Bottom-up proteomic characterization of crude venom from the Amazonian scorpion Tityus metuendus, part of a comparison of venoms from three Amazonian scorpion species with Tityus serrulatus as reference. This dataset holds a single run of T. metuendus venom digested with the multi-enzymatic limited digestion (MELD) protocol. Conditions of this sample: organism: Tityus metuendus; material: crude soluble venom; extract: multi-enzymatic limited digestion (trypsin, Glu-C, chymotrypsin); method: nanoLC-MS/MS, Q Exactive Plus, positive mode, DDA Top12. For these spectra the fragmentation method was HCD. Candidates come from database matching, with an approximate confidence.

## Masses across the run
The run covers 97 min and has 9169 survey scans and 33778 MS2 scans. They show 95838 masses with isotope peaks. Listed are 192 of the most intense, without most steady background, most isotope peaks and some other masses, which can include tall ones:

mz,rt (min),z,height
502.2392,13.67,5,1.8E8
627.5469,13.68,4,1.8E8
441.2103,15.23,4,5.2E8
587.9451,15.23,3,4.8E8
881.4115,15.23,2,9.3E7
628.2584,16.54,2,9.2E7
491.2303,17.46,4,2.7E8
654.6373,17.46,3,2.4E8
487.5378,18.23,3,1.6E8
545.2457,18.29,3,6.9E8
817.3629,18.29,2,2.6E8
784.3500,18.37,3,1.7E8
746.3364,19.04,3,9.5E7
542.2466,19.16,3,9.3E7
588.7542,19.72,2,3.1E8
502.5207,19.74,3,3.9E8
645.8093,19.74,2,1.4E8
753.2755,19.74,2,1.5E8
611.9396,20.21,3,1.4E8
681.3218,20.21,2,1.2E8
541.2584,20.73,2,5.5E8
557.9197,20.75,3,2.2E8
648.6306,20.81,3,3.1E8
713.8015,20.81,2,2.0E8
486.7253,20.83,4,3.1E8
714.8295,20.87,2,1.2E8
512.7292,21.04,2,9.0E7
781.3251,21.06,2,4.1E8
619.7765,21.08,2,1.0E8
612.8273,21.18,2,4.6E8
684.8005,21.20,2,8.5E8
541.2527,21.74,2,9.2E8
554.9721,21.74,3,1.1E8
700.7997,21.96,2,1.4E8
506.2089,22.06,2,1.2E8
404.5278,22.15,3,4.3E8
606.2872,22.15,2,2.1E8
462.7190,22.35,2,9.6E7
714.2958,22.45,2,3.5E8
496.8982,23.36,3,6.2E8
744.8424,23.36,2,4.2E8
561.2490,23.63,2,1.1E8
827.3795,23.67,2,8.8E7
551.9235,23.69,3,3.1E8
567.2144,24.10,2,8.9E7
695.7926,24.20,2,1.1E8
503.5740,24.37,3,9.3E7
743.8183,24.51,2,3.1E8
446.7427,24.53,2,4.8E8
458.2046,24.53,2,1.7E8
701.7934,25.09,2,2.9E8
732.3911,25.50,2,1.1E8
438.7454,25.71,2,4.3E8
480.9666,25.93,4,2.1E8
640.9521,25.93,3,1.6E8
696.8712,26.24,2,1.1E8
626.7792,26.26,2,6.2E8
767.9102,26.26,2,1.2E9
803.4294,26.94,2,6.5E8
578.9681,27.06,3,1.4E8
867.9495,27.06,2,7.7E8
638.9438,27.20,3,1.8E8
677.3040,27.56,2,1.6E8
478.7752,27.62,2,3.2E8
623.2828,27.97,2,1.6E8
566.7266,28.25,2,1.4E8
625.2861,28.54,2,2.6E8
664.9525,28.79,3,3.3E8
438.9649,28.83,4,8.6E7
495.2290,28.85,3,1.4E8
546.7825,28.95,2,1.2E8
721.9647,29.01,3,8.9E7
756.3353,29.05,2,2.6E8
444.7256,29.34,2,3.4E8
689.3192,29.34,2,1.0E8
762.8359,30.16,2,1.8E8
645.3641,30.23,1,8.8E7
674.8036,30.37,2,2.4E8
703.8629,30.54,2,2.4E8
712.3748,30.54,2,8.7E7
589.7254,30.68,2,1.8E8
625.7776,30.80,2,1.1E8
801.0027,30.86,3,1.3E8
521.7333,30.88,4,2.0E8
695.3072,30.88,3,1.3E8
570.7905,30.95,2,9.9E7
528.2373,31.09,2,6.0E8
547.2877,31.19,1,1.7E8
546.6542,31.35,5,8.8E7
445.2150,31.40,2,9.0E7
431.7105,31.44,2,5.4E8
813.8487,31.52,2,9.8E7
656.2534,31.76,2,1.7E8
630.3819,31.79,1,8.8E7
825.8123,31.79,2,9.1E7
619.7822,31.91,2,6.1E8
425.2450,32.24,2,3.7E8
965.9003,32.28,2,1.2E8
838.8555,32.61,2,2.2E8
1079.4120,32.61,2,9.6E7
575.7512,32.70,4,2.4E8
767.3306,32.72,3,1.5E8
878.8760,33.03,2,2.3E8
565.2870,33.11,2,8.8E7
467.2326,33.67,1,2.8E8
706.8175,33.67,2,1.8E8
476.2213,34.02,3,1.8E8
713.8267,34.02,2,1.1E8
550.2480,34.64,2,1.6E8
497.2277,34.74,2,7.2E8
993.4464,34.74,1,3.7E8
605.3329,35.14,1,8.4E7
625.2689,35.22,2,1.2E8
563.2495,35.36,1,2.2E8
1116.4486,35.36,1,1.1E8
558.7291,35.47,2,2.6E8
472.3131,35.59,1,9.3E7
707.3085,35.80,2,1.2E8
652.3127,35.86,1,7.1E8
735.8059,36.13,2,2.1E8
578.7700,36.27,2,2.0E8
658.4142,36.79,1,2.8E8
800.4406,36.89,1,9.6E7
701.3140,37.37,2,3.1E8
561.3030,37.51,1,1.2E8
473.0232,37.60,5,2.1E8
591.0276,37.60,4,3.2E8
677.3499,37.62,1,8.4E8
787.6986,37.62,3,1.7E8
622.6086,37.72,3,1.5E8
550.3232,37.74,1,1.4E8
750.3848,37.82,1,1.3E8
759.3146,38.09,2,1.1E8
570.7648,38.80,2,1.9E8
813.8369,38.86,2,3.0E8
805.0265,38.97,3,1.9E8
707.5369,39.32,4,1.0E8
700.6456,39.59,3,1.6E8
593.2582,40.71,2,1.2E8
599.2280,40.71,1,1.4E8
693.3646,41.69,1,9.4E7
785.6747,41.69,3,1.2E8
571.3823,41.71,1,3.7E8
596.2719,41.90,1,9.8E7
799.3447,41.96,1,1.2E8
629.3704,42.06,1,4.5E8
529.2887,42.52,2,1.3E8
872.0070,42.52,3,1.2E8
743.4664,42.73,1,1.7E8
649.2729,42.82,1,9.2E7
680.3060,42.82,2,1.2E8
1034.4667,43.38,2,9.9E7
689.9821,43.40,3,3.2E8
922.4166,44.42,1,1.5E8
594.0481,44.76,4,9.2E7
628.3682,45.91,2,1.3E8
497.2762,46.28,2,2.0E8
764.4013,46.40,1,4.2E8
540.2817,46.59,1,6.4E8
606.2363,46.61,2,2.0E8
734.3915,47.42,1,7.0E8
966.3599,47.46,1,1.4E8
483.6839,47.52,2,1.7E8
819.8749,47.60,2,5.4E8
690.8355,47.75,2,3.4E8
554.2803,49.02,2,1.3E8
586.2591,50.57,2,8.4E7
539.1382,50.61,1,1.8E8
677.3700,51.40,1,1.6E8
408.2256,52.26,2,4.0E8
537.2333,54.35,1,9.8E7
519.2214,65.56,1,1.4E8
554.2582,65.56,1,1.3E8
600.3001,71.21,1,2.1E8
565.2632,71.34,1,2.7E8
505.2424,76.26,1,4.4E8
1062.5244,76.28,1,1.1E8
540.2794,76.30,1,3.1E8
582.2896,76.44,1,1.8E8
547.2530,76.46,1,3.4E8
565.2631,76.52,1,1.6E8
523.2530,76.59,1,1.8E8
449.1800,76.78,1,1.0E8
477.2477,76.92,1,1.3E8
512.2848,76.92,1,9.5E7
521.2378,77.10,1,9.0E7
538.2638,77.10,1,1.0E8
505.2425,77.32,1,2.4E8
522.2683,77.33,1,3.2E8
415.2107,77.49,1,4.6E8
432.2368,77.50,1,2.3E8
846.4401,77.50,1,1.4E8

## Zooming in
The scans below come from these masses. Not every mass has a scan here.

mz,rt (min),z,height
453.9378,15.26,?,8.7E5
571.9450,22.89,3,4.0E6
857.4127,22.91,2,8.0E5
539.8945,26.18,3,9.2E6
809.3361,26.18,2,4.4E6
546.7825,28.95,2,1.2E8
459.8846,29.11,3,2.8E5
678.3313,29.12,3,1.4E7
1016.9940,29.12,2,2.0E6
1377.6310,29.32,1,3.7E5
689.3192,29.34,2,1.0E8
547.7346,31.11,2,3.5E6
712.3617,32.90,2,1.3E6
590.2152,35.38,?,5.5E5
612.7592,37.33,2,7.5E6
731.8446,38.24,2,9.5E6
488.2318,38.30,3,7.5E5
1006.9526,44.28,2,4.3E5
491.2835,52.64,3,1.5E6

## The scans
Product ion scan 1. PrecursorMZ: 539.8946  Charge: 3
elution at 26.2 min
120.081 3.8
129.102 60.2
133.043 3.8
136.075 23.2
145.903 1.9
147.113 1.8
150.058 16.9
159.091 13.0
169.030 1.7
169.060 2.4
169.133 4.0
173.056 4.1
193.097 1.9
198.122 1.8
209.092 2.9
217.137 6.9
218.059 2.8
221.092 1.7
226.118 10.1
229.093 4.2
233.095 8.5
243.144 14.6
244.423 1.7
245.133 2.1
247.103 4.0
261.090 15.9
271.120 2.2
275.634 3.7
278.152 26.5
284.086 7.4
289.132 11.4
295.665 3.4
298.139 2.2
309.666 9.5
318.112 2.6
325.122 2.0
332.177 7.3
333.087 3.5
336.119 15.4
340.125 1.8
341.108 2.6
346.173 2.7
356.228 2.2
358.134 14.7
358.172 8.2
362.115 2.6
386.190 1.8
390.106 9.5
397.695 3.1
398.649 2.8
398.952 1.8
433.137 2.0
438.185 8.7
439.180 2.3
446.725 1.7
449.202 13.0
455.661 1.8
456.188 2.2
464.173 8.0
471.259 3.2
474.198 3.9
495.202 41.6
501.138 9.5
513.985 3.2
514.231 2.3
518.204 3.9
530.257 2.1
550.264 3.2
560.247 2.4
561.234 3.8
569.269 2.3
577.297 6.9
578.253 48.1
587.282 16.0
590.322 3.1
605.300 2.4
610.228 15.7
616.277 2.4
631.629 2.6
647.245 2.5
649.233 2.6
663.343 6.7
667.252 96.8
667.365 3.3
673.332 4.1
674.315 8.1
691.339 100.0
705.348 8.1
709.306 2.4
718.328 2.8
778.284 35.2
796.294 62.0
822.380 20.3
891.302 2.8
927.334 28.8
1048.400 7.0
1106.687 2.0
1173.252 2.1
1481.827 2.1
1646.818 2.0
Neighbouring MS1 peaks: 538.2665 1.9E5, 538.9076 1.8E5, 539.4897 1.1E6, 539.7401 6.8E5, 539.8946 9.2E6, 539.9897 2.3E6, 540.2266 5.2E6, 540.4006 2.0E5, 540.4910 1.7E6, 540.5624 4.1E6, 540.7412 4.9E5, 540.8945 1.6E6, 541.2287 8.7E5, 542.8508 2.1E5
ID: NKDGYLMEGDGCKMG
Match confidence: secure
Close rivals: none
Identified fragments: Y immonium at 136.08, DG internal at 173.06, GY-CO internal at 193.10, LM-CO internal at 217.14, GY internal at 221.09, b2-NH3 at 226.12, ME-CO internal at 233.10, b2 at 243.14, LM internal at 245.13, ME internal at 261.09, GCK internal at 289.13, MEG internal at 318.11, y7-H2O++ at 325.12, GDGC internal at 333.09, DGY internal at 336.12, b6++ at 346.17, b3 at 358.17, y8++ at 398.65, MEGD internal at 433.14, y4 at 438.19, DGYL internal at 449.20, y9-NH3++ at 455.66, y9++ at 464.17, y5 at 495.20, a5 at 550.26, b5-H2O at 560.25, b5-NH3 at 561.23, b5 at 578.25, y6 at 610.23, y7-H2O at 649.23, a6 at 663.34, y7 at 667.25, b6-H2O at 673.33, b6-NH3 at 674.32, b6 at 691.34, y8-H2O at 778.28, y8 at 796.29, b7 at 822.38, y9 at 927.33

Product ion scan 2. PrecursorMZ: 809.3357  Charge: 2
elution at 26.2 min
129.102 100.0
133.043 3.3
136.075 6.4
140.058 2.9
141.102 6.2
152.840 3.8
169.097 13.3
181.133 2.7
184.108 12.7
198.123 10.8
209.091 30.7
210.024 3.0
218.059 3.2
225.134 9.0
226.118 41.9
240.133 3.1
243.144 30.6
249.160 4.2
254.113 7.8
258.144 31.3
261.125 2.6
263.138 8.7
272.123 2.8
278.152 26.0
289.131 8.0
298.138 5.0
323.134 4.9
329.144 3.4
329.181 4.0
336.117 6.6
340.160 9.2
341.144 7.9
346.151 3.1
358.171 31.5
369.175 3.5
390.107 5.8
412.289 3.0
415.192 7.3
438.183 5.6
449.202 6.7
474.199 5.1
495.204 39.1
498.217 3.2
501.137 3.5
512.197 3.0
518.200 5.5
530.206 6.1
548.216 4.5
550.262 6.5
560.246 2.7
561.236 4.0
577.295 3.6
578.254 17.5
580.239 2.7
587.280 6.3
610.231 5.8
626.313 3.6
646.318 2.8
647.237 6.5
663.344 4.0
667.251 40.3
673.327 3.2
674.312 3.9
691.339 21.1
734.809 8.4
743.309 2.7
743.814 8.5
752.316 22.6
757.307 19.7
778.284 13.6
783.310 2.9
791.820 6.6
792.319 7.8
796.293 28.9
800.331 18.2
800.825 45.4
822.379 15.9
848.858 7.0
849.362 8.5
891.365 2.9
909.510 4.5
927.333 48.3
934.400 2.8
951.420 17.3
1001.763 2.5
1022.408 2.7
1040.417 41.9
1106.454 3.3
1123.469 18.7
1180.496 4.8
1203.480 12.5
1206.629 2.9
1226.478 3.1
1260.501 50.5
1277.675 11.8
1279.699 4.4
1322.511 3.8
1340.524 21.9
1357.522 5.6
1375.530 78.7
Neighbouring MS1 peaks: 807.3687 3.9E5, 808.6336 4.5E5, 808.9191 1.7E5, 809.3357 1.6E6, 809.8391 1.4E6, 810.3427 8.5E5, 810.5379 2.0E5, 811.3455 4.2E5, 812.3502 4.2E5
Same neutral mass as scan 1, at another charge and at about the same time. Recurring here: that scan's b6, b7, y4, y5, y6, y7, y8 and y9.
ID: NKDGYLMEGDGCKMG
Match confidence: secure
Close rivals: none
Identified fragments: Y immonium at 136.08, b2-H2O at 225.13, b2-NH3 at 226.12, b2 at 243.14, GCK internal at 289.13, DGY internal at 336.12, b3-H2O at 340.16, b3-NH3 at 341.14, b3 at 358.17, b4 at 415.19, y4 at 438.18, DGYL internal at 449.20, y5 at 495.20, y10-NH3++ at 512.20, a5 at 550.26, b5-H2O at 560.25, b5 at 578.25, y6 at 610.23, a6 at 663.34, y7 at 667.25, b6-H2O at 673.33, b6-NH3 at 674.31, b6 at 691.34, y14-H2O++ at 743.31, y14++ at 752.32, y8-H2O at 778.28, y8 at 796.29, parent-H2O++ at 800.33, parent-NH3++ at 800.83, b7 at 822.38, y9 at 927.33, b8-NH3 at 934.40, b8 at 951.42, y10-H2O at 1022.41, y10 at 1040.42, b10 at 1123.47, b11 at 1180.50, y11 at 1203.48, y12 at 1260.50, y13-H2O at 1357.52, y13 at 1375.53

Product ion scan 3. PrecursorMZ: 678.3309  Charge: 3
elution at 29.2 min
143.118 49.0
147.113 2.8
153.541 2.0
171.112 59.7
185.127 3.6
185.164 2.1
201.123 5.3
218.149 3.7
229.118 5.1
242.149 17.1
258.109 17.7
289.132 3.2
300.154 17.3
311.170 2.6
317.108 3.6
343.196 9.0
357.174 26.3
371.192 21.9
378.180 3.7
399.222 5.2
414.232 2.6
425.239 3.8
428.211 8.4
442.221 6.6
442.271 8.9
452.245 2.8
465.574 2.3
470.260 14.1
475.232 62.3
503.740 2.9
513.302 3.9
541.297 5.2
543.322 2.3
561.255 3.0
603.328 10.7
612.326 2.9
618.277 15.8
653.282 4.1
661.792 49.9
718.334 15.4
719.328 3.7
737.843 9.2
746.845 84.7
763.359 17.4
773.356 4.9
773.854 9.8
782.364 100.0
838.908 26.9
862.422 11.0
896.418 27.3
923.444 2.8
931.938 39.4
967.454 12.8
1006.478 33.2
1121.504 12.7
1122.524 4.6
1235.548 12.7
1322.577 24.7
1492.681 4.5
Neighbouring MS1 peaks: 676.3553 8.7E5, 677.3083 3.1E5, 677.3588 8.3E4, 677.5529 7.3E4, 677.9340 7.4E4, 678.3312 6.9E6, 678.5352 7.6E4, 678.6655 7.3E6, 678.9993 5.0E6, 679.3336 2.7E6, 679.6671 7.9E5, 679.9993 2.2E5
ID: VAADLASAAAAAASGLEDPGGTF
Match confidence: probable
Close rivals: none
Identified fragments: a2 at 143.12, b2 at 171.11, b3 at 242.15, AAD internal at 258.11, ADL internal at 300.15, LASA internal at 343.20, b4 at 357.17, AADL internal at 371.19, b5-H2O at 452.25, b5 at 470.26, a6 at 513.30, b6 at 541.30, y12 at 1121.50, y17 at 1492.68

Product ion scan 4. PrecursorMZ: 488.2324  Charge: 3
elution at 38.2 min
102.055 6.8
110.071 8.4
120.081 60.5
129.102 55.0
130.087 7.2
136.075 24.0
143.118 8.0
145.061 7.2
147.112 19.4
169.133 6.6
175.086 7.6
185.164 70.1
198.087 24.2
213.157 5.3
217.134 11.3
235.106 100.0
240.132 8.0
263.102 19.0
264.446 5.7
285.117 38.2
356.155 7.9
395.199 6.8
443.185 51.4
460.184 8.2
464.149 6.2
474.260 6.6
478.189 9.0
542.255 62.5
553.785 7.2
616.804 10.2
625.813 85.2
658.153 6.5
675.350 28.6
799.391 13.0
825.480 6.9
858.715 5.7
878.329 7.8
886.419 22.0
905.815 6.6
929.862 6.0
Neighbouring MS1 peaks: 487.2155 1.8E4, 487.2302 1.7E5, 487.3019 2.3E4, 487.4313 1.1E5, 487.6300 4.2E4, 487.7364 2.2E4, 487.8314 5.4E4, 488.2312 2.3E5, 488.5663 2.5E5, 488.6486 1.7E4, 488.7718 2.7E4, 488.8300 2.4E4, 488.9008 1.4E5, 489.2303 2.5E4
ID: DFGSAVSGSLVSAHE
Match confidence: secure
Close rivals: none
Identified fragments: E immonium at 102.06, H immonium at 110.07, F immonium at 120.08, GS internal at 145.06, LV-CO internal at 185.16, LV internal at 213.16, a2 at 235.11, b2 at 263.10, y2 at 285.12, y3 at 356.16, VSAH internal at 395.20, y4 at 443.19, b5-H2O at 460.18, b5 at 478.19, y5 at 542.26, y8 at 799.39, y9 at 886.42

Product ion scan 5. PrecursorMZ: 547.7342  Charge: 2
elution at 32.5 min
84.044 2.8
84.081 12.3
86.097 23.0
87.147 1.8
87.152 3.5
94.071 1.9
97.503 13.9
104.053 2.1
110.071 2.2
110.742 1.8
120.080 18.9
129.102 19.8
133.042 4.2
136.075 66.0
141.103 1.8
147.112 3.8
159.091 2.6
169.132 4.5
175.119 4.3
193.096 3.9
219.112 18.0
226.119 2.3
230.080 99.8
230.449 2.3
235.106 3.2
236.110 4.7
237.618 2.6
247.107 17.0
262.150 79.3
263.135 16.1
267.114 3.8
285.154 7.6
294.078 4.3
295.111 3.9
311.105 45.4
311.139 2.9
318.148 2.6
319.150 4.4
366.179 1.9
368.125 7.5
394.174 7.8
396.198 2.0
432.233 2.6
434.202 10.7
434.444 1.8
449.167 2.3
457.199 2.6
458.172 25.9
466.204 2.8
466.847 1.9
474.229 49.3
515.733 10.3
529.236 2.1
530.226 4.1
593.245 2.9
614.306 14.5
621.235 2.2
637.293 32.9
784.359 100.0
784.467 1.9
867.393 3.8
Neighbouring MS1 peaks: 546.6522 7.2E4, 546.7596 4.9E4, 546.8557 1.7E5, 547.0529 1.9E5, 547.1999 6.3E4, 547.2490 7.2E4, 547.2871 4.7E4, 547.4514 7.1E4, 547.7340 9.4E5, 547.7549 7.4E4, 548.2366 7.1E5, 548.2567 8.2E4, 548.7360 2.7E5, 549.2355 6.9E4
ID: YM[Oxidation]FYPDSR
Match confidence: probable
Close rivals: none
Identified fragments: M immonium at 104.05, F immonium at 120.08, Y immonium at 136.08, y1 at 175.12, y4++ at 237.62, b2-CH4SO at 247.11, y2 at 262.15, M[Oxidation]F-CO internal at 267.11, M[Oxidation]F internal at 295.11, b2 at 311.11, FY internal at 311.14, y5++ at 319.15, b3-CH4SO at 394.17, y7-CH4SO++ at 434.20, y4-NH3 at 457.20, b3 at 458.17, y7++ at 466.20, y4 at 474.23, parent-CH4SO++ at 515.73, b4 at 621.24, y5 at 637.29, y6 at 784.36, y7-CH4SO at 867.39

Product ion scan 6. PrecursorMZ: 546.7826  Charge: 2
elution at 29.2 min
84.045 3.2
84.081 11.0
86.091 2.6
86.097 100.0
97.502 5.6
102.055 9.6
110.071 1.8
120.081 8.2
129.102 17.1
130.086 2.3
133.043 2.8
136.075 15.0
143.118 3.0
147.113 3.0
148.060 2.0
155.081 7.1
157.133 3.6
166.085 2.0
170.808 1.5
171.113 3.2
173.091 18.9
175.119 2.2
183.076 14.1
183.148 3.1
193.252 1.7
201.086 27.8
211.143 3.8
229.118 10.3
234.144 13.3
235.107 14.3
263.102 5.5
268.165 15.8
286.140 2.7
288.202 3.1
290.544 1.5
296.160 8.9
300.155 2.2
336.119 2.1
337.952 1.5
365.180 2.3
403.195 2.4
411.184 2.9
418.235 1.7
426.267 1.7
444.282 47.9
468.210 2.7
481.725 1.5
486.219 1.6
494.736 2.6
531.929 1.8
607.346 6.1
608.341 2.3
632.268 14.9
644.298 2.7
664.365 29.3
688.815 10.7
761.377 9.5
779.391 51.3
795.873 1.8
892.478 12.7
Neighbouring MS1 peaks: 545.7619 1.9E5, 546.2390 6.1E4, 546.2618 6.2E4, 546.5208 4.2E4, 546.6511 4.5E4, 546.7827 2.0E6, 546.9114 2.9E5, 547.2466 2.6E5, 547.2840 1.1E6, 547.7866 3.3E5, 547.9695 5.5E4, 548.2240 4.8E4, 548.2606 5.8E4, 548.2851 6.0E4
ID: EALDGYPLSK
Match confidence: favoured
Close rivals: EAIDGYPLSK (outside chance)
I/L variants: identical fragment masses.
Identified fragments under the best match: E-H2O immonium at 84.05, K-NH3 immonium at 84.08, L/I immonium at 86.10, a1 at 102.06, y1-H2O at 129.10, y1-NH3 at 130.09, Y immonium at 136.08, y1 at 147.11, a2 at 173.09, b2-H2O at 183.08, PL-CO internal at 183.15, b2 at 201.09, PL internal at 211.14, LD internal at 229.12, y2 at 234.14, LDG internal at 286.14, b3-H2O at 296.16, ALD internal at 300.16, DGY internal at 336.12, b4-H2O at 411.18, y4-H2O at 426.27, y4 at 444.28, b5-H2O at 468.21, b5 at 486.22, y5 at 607.35, y6 at 664.37, y7-H2O at 761.38, y7 at 779.39, y8 at 892.48

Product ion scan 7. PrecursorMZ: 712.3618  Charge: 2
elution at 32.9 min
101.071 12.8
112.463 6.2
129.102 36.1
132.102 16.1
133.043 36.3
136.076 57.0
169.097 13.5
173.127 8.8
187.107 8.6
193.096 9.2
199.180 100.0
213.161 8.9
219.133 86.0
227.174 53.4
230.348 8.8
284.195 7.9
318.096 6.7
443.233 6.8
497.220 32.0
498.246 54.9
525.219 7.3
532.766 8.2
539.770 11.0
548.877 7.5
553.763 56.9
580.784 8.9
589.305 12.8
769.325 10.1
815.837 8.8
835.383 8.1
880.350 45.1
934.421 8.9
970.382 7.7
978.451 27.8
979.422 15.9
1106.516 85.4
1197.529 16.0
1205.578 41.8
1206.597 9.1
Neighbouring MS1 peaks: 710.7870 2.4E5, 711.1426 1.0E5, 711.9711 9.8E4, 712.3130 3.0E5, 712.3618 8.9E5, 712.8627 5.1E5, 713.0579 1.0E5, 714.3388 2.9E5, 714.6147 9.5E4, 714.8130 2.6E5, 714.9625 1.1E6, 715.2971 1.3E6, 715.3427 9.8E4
ID: LLGSPHDGSNQVSL
Match confidence: probable
Close rivals: none
Identified fragments: Q immonium at 101.07, y1 at 132.10, VS-H2O internal at 169.10, VS internal at 187.11, a2 at 199.18, y2 at 219.13, b2 at 227.17, b3 at 284.20, b11++ at 553.76, b10 at 978.45, b11 at 1106.52, y12 at 1197.53, b12 at 1205.58

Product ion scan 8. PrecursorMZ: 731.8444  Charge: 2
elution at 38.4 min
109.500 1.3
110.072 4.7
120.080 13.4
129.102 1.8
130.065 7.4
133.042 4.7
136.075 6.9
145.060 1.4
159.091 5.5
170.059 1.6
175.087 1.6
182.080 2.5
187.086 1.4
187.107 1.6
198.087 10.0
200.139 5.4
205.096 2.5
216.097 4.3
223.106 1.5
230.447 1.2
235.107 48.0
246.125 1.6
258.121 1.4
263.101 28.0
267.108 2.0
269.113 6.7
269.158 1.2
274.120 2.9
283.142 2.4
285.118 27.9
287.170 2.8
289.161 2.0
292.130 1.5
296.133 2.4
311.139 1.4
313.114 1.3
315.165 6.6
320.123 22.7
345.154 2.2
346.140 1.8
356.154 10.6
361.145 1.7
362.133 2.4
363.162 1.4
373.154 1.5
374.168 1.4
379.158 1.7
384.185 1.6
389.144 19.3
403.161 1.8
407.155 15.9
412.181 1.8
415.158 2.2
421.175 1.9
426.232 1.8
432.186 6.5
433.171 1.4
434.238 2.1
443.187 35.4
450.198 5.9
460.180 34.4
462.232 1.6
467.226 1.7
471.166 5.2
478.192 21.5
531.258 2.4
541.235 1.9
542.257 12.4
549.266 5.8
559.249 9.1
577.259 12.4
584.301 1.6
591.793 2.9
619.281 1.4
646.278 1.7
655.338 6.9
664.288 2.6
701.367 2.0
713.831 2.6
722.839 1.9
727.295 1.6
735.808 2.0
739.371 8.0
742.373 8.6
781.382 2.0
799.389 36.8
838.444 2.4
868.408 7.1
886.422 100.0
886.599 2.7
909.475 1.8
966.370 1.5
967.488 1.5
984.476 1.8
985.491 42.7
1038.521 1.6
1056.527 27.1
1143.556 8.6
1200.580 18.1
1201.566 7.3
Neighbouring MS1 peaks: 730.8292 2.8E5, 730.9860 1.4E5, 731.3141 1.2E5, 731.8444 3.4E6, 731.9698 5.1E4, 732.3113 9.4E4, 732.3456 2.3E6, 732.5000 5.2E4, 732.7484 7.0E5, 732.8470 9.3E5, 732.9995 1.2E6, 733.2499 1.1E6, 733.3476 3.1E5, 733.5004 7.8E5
The same neutral mass as scan 4, at another charge and at about the same time. Recurring here: that scan's b2, b5, y2, y3, y4, y5, y8 and y9.
ID: DFGSAVSGSLVSAHE
Match confidence: secure
Close rivals: none
Identified fragments: H immonium at 110.07, F immonium at 120.08, GS internal at 145.06, VS internal at 187.11, GSA-H2O internal at 198.09, FG internal at 205.10, GSA internal at 216.10, a2 at 235.11, b2 at 263.10, y2-H2O at 267.11, y2 at 285.12, a3 at 292.13, SAH internal at 296.13, GSAV internal at 315.17, b3 at 320.12, y3 at 356.15, FGSA internal at 363.16, a4 at 379.16, b4-H2O at 389.14, b4 at 407.16, y4 at 443.19, a5 at 450.20, b5-H2O at 460.18, b5 at 478.19, y5 at 542.26, a6 at 549.27, b6-H2O at 559.25, b6 at 577.26, y13-H2O++ at 591.79, b7-H2O at 646.28, y6 at 655.34, b7 at 664.29, parent-H2O++ at 722.84, y7 at 742.37, y8-H2O at 781.38, y8 at 799.39, y9-H2O at 868.41, y9 at 886.42, y10-H2O at 967.49, y10 at 985.49, y11-H2O at 1038.52, y11 at 1056.53, y12 at 1143.56, y13 at 1200.58

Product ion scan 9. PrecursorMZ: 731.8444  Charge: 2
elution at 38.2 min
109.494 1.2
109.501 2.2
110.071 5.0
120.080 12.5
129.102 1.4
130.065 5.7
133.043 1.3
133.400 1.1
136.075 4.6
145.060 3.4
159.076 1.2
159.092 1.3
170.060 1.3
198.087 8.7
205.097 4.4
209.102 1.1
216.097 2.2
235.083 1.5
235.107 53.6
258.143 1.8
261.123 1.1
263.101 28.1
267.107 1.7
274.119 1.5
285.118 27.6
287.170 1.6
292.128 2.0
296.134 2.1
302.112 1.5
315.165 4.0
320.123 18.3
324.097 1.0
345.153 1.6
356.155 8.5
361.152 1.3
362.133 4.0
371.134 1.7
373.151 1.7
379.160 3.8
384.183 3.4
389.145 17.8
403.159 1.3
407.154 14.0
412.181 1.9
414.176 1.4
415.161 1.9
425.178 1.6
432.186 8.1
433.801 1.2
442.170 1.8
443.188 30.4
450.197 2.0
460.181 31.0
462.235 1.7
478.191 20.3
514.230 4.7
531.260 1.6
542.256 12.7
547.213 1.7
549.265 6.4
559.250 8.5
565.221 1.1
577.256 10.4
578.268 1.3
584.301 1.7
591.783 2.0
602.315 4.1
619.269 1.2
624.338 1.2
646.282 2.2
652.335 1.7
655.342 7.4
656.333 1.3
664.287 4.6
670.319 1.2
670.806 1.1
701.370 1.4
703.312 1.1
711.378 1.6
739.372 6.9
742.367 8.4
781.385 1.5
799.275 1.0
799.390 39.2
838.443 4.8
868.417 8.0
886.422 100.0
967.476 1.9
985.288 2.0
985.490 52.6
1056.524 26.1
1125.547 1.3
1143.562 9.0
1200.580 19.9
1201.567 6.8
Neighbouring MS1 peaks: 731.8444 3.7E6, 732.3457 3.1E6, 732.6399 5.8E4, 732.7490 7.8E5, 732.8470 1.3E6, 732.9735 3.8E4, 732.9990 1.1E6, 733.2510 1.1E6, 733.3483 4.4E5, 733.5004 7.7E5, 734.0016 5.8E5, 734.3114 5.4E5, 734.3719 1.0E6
Same precursor as scan 8 and at about the same time. Recurring here: that scan's y6, y7, y8, y9, y10, y11, y12 and y13.
ID: DFGSAVSGSLVSAHE
Match confidence: secure
Close rivals: none
Identified fragments: H immonium at 110.07, F immonium at 120.08, GS internal at 145.06, SA internal at 159.08, GSA-H2O internal at 198.09, FG internal at 205.10, AH internal at 209.10, GSA internal at 216.10, a2 at 235.11, SAV internal at 258.14, b2 at 263.10, y2-H2O at 267.11, y2 at 285.12, a3 at 292.13, SAH internal at 296.13, b3-H2O at 302.11, GSAV internal at 315.17, b3 at 320.12, y3 at 356.16, a4 at 379.16, b4-H2O at 389.15, b4 at 407.15, y4-H2O at 425.18, y4 at 443.19, a5 at 450.20, b5-H2O at 460.18, b5 at 478.19, y5 at 542.26, a6 at 549.27, b6-H2O at 559.25, b6 at 577.26, y13-H2O++ at 591.78, b7-H2O at 646.28, y6 at 655.34, b7 at 664.29, y7 at 742.37, y8-H2O at 781.39, y8 at 799.39, y9-H2O at 868.42, y9 at 886.42, y10-H2O at 967.48, y10 at 985.49, y11 at 1056.52, y12-H2O at 1125.55, y12 at 1143.56, y13 at 1200.58

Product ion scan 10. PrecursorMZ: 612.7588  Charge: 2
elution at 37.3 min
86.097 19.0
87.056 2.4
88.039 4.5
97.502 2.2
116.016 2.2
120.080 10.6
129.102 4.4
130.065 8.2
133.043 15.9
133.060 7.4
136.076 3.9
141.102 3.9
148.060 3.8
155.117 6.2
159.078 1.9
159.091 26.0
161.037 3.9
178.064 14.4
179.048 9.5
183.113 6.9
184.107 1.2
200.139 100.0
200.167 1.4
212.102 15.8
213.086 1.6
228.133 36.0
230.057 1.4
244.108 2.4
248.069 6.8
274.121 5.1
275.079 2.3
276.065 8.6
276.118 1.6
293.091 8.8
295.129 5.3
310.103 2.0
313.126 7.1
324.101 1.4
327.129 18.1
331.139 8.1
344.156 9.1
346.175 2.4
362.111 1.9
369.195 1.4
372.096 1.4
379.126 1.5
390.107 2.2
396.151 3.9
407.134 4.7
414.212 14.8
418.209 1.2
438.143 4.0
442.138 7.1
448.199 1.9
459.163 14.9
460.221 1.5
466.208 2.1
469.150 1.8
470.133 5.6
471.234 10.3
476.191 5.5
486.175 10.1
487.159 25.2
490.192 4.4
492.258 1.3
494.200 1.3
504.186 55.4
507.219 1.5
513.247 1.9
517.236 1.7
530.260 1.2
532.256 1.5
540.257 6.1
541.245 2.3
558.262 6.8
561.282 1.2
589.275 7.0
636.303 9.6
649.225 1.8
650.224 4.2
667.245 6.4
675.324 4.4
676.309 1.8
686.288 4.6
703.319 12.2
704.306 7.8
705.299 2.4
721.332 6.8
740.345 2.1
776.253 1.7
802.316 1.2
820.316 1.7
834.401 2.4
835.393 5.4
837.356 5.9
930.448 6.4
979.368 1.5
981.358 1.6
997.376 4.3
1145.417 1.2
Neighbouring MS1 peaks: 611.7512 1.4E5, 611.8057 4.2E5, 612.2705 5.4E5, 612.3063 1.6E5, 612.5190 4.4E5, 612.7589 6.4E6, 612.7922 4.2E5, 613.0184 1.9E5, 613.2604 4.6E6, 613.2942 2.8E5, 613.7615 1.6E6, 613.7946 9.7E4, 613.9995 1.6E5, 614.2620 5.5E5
ID: NIWGSYPNNCG
Match confidence: secure
Close rivals: none
Identified fragments: L/I immonium at 86.10, a1 at 87.06, Y immonium at 136.08, W immonium at 159.09, y2-H2O at 161.04, y2 at 179.05, PN-CO internal at 184.11, a2 at 200.14, PN internal at 212.10, b2 at 228.13, WG internal at 244.11, y3-H2O at 275.08, y3-NH3 at 276.07, y3 at 293.09, WGS-H2O internal at 313.13, WGS internal at 331.14, y4-NH3 at 390.11, y4 at 407.13, b3 at 414.21, b4 at 471.23, y5-NH3 at 487.16, WGSY internal at 494.20, y5 at 504.19, b5-H2O at 540.26, b5-NH3 at 541.25, b5 at 558.26, y6-NH3 at 650.22, y6 at 667.25, b6-H2O at 703.32, b6-NH3 at 704.31, b6 at 721.33, y9-H2O at 979.37, y9 at 997.38

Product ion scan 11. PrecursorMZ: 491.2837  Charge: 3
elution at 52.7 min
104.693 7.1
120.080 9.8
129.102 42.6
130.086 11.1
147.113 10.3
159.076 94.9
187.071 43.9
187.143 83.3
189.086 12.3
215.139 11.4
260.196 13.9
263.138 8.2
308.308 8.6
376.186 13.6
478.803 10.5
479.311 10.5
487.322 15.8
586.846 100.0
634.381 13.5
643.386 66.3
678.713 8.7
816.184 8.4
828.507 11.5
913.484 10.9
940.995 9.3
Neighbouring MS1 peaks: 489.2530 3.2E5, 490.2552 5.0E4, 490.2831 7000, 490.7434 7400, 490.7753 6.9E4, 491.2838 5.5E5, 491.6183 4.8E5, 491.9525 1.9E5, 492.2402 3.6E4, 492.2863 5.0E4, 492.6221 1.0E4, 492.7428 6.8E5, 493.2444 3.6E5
ID: DAISEKDLINLLK
Match confidence: secure
Close rivals: none
Identified fragments: y1-H2O at 129.10, y1-NH3 at 130.09, y1 at 147.11, a2 at 159.08, b2 at 187.07, y3++ at 187.14, y2 at 260.20, y8++ at 478.80, y4 at 487.32, y10++ at 586.85, y11-H2O++ at 634.38, y11++ at 643.39, y7 at 828.51

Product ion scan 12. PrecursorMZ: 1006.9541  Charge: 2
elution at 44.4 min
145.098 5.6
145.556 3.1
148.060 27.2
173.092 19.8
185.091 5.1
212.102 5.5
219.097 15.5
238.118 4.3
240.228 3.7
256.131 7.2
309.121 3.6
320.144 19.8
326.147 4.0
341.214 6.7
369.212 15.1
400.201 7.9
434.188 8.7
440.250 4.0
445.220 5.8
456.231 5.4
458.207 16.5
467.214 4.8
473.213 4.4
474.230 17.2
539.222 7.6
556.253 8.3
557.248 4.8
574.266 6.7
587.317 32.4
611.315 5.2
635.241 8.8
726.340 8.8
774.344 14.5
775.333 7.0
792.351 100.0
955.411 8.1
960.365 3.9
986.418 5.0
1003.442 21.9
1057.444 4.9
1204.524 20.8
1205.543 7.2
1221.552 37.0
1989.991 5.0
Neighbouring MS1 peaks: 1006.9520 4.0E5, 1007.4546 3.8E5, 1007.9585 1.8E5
ID: AFPSAINQDNYPNGGFTAE
Match confidence: probable
Close rivals: none
Identified fragments: TA-CO internal at 145.10, y1 at 148.06, TA internal at 173.09, PS internal at 185.09, PN internal at 212.10, y2 at 219.10, y3 at 320.14, PNGG internal at 326.15, PSAI internal at 369.21, y4 at 467.21, PNGGF internal at 473.21, b5 at 474.23, b6 at 587.32, PSAINQ internal at 611.32, y8-H2O at 774.34, y8 at 792.35, y9 at 955.41, b11-NH3 at 1204.52, b11 at 1221.55

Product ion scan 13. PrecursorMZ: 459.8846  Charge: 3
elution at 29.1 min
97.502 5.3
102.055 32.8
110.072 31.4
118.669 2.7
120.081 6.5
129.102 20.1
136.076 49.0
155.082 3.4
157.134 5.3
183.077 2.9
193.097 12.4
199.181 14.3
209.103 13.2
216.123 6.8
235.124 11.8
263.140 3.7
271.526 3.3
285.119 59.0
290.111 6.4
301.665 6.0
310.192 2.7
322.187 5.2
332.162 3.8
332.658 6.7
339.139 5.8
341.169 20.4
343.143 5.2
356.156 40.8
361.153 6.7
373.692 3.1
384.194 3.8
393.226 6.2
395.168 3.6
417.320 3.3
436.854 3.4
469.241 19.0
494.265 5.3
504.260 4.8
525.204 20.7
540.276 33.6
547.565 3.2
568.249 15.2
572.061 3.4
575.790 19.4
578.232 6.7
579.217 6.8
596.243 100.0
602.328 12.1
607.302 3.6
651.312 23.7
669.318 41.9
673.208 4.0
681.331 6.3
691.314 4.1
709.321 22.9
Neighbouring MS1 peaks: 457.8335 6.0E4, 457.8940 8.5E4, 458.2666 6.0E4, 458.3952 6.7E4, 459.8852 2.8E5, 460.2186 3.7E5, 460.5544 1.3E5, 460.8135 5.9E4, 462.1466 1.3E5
ID: NSHADAIEALAHE
Match confidence: secure
Close rivals: none
Identified fragments: E immonium at 102.06, H immonium at 110.07, HA internal at 209.10, y4++ at 235.12, y2 at 285.12, b6-NH3++ at 290.11, LAH internal at 322.19, b3 at 339.14, y3 at 356.16, ALAH internal at 393.23, HADA internal at 395.17, y4 at 469.24, b5 at 525.20, y5 at 540.28, a6 at 568.25, b6-H2O at 578.23, b6-NH3 at 579.22, b6 at 596.24, y6-H2O at 651.31, y6 at 669.32, a7 at 681.33, b7-H2O at 691.31, b7 at 709.32

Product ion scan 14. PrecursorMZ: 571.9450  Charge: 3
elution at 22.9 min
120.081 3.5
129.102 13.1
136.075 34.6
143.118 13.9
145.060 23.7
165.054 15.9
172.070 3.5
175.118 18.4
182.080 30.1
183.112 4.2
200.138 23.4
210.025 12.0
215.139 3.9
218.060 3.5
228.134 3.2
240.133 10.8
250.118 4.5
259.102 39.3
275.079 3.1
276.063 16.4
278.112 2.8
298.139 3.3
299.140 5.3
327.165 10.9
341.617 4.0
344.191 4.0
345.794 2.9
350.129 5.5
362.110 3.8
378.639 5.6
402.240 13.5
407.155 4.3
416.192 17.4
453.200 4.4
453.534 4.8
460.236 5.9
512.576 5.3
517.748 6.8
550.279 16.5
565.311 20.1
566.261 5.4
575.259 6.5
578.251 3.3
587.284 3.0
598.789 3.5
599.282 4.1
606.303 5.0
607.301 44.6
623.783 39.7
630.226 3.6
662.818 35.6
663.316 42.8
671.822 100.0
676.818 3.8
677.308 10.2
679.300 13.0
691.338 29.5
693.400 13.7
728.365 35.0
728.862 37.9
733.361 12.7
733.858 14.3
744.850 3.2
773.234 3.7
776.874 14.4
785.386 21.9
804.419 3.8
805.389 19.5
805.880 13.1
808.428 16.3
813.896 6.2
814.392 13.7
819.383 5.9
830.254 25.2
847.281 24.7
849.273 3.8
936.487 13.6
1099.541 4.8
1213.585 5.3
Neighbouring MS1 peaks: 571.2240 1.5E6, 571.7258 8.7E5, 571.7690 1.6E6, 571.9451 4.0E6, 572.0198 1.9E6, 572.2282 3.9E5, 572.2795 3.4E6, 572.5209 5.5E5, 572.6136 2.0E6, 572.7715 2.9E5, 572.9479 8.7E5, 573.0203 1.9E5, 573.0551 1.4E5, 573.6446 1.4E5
ID: SGNIENYQDKYQVR
Match confidence: secure
Close rivals: none
Identified fragments: Y immonium at 136.08, b2 at 145.06, GN internal at 172.07, y1 at 175.12, NI-CO internal at 200.14, NI internal at 228.13, NY-CO internal at 250.12, b3 at 259.10, NY internal at 278.11, y3 at 402.24, ENY internal at 407.16, y7-NH3++ at 460.24, y8++ at 550.28, y4 at 565.31, parent-NH3+++ at 566.26, b10++ at 575.26, y9-NH3++ at 598.79, y9++ at 607.30, y10-H2O++ at 662.82, y10-NH3++ at 663.32, y10++ at 671.82, y5 at 693.40, y11++ at 728.37, y11++ 13C at 728.86, y12-NH3++ at 776.87, y12++ at 785.39, y13-NH3++ at 805.39, y6 at 808.43, y13++ at 813.90, y7 at 936.49, y8 at 1099.54, y9 at 1213.59

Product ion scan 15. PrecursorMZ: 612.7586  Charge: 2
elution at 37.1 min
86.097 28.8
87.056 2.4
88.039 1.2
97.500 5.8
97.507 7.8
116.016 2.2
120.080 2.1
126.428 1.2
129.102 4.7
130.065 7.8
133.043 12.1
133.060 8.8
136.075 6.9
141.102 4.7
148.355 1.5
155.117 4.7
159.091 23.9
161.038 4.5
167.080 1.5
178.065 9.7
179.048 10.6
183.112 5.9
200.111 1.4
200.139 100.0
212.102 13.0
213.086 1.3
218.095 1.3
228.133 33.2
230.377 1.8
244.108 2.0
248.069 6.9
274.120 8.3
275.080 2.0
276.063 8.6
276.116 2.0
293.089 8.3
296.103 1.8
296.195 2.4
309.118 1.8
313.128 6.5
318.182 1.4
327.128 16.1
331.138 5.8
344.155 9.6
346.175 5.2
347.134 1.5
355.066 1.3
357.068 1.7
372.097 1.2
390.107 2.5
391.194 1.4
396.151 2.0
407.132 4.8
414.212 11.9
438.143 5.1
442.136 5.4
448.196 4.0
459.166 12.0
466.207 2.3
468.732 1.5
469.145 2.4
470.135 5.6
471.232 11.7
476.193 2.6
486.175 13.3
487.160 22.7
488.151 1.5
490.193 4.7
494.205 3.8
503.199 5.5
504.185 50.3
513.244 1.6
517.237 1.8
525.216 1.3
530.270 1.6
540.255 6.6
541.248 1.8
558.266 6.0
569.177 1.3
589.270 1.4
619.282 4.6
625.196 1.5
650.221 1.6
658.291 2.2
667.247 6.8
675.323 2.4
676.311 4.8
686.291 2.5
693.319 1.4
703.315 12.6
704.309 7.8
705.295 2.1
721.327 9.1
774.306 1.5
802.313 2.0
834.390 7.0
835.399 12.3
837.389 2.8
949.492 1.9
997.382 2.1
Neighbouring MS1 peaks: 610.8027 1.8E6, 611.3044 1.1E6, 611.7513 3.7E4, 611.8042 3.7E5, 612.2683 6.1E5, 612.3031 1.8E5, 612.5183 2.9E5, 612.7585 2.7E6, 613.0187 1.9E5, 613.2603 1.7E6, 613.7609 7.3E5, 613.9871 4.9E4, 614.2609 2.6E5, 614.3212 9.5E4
The same precursor as scan 10 and at about the same time. Shared peaks include scan 10's b5, b6, y2, y3, y4, y5, y6 and y9.
ID: NIWGSYPNNCG
Match confidence: secure
Close rivals: none
Identified fragments: L/I immonium at 86.10, a1 at 87.06, Y immonium at 136.08, W immonium at 159.09, y2-H2O at 161.04, y2 at 179.05, a2 at 200.14, PN internal at 212.10, b2 at 228.13, WG internal at 244.11, y3-H2O at 275.08, y3-NH3 at 276.06, y3 at 293.09, WGS-H2O internal at 313.13, WGS internal at 331.14, y4-NH3 at 390.11, y4 at 407.13, b3 at 414.21, b4 at 471.23, y5-NH3 at 487.16, WGSY internal at 494.21, y5 at 504.19, a5 at 530.27, b5-H2O at 540.26, b5 at 558.27, y6-NH3 at 650.22, y6 at 667.25, b6-H2O at 703.32, b6 at 721.33, y9 at 997.38

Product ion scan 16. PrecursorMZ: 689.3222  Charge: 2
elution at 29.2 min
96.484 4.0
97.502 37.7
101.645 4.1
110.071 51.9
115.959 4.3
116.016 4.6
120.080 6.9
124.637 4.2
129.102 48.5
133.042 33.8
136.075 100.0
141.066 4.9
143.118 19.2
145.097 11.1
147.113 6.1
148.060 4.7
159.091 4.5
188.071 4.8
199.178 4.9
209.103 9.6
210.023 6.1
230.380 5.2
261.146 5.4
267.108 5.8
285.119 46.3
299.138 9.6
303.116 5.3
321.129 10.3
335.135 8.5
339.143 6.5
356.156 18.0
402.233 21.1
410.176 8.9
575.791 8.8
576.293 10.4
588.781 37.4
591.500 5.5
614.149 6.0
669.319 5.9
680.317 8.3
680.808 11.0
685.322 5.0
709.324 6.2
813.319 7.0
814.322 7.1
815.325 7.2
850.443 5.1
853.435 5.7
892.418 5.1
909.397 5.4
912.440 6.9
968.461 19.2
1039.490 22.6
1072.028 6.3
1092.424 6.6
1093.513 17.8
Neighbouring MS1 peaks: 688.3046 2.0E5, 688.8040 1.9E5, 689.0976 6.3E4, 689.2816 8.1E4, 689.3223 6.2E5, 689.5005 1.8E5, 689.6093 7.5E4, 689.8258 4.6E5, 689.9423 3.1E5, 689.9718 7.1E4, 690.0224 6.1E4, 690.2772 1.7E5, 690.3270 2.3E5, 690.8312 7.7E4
Same neutral mass as scan 13, at another charge and at about the same time. Recurring here: scan 13's b3, b7, y2, y3 and y6.
ID: NSHADAIEALAHE
Match confidence: secure
Close rivals: none
Identified fragments: H immonium at 110.07, y1 at 148.06, y2-H2O at 267.11, y2 at 285.12, b3-H2O at 321.13, b3 at 339.14, y3 at 356.16, b4 at 410.18, y11++ at 588.78, y6 at 669.32, parent-H2O++ at 680.32, parent-NH3++ at 680.81, b7 at 709.32, y8 at 853.44, b9 at 909.40, y9 at 968.46, y10 at 1039.49, b11 at 1093.51

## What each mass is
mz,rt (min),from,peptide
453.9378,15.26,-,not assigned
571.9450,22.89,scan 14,SGNIENYQDKYQVR
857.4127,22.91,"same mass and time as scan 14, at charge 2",SGNIENYQDKYQVR
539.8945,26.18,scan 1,NKDGYLMEGDGCKMG
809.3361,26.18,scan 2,NKDGYLMEGDGCKMG
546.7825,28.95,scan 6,EALDGYPLSK (I or L uncertain)
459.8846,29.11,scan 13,NSHADAIEALAHE
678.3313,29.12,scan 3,VAADLASAAAAAASGLEDPGGTF
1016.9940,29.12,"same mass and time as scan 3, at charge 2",VAADLASAAAAAASGLEDPGGTF
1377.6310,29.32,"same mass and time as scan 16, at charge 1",NSHADAIEALAHE
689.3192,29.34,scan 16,NSHADAIEALAHE
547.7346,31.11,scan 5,YM[Oxidation]FYPDSR
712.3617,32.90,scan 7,LLGSPHDGSNQVSL
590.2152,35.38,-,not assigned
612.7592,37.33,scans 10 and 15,NIWGSYPNNCG
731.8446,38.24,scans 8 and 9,DFGSAVSGSLVSAHE
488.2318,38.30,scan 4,DFGSAVSGSLVSAHE
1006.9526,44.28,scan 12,AFPSAINQDNYPNGGFTAE
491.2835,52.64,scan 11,DAISEKDLINLLK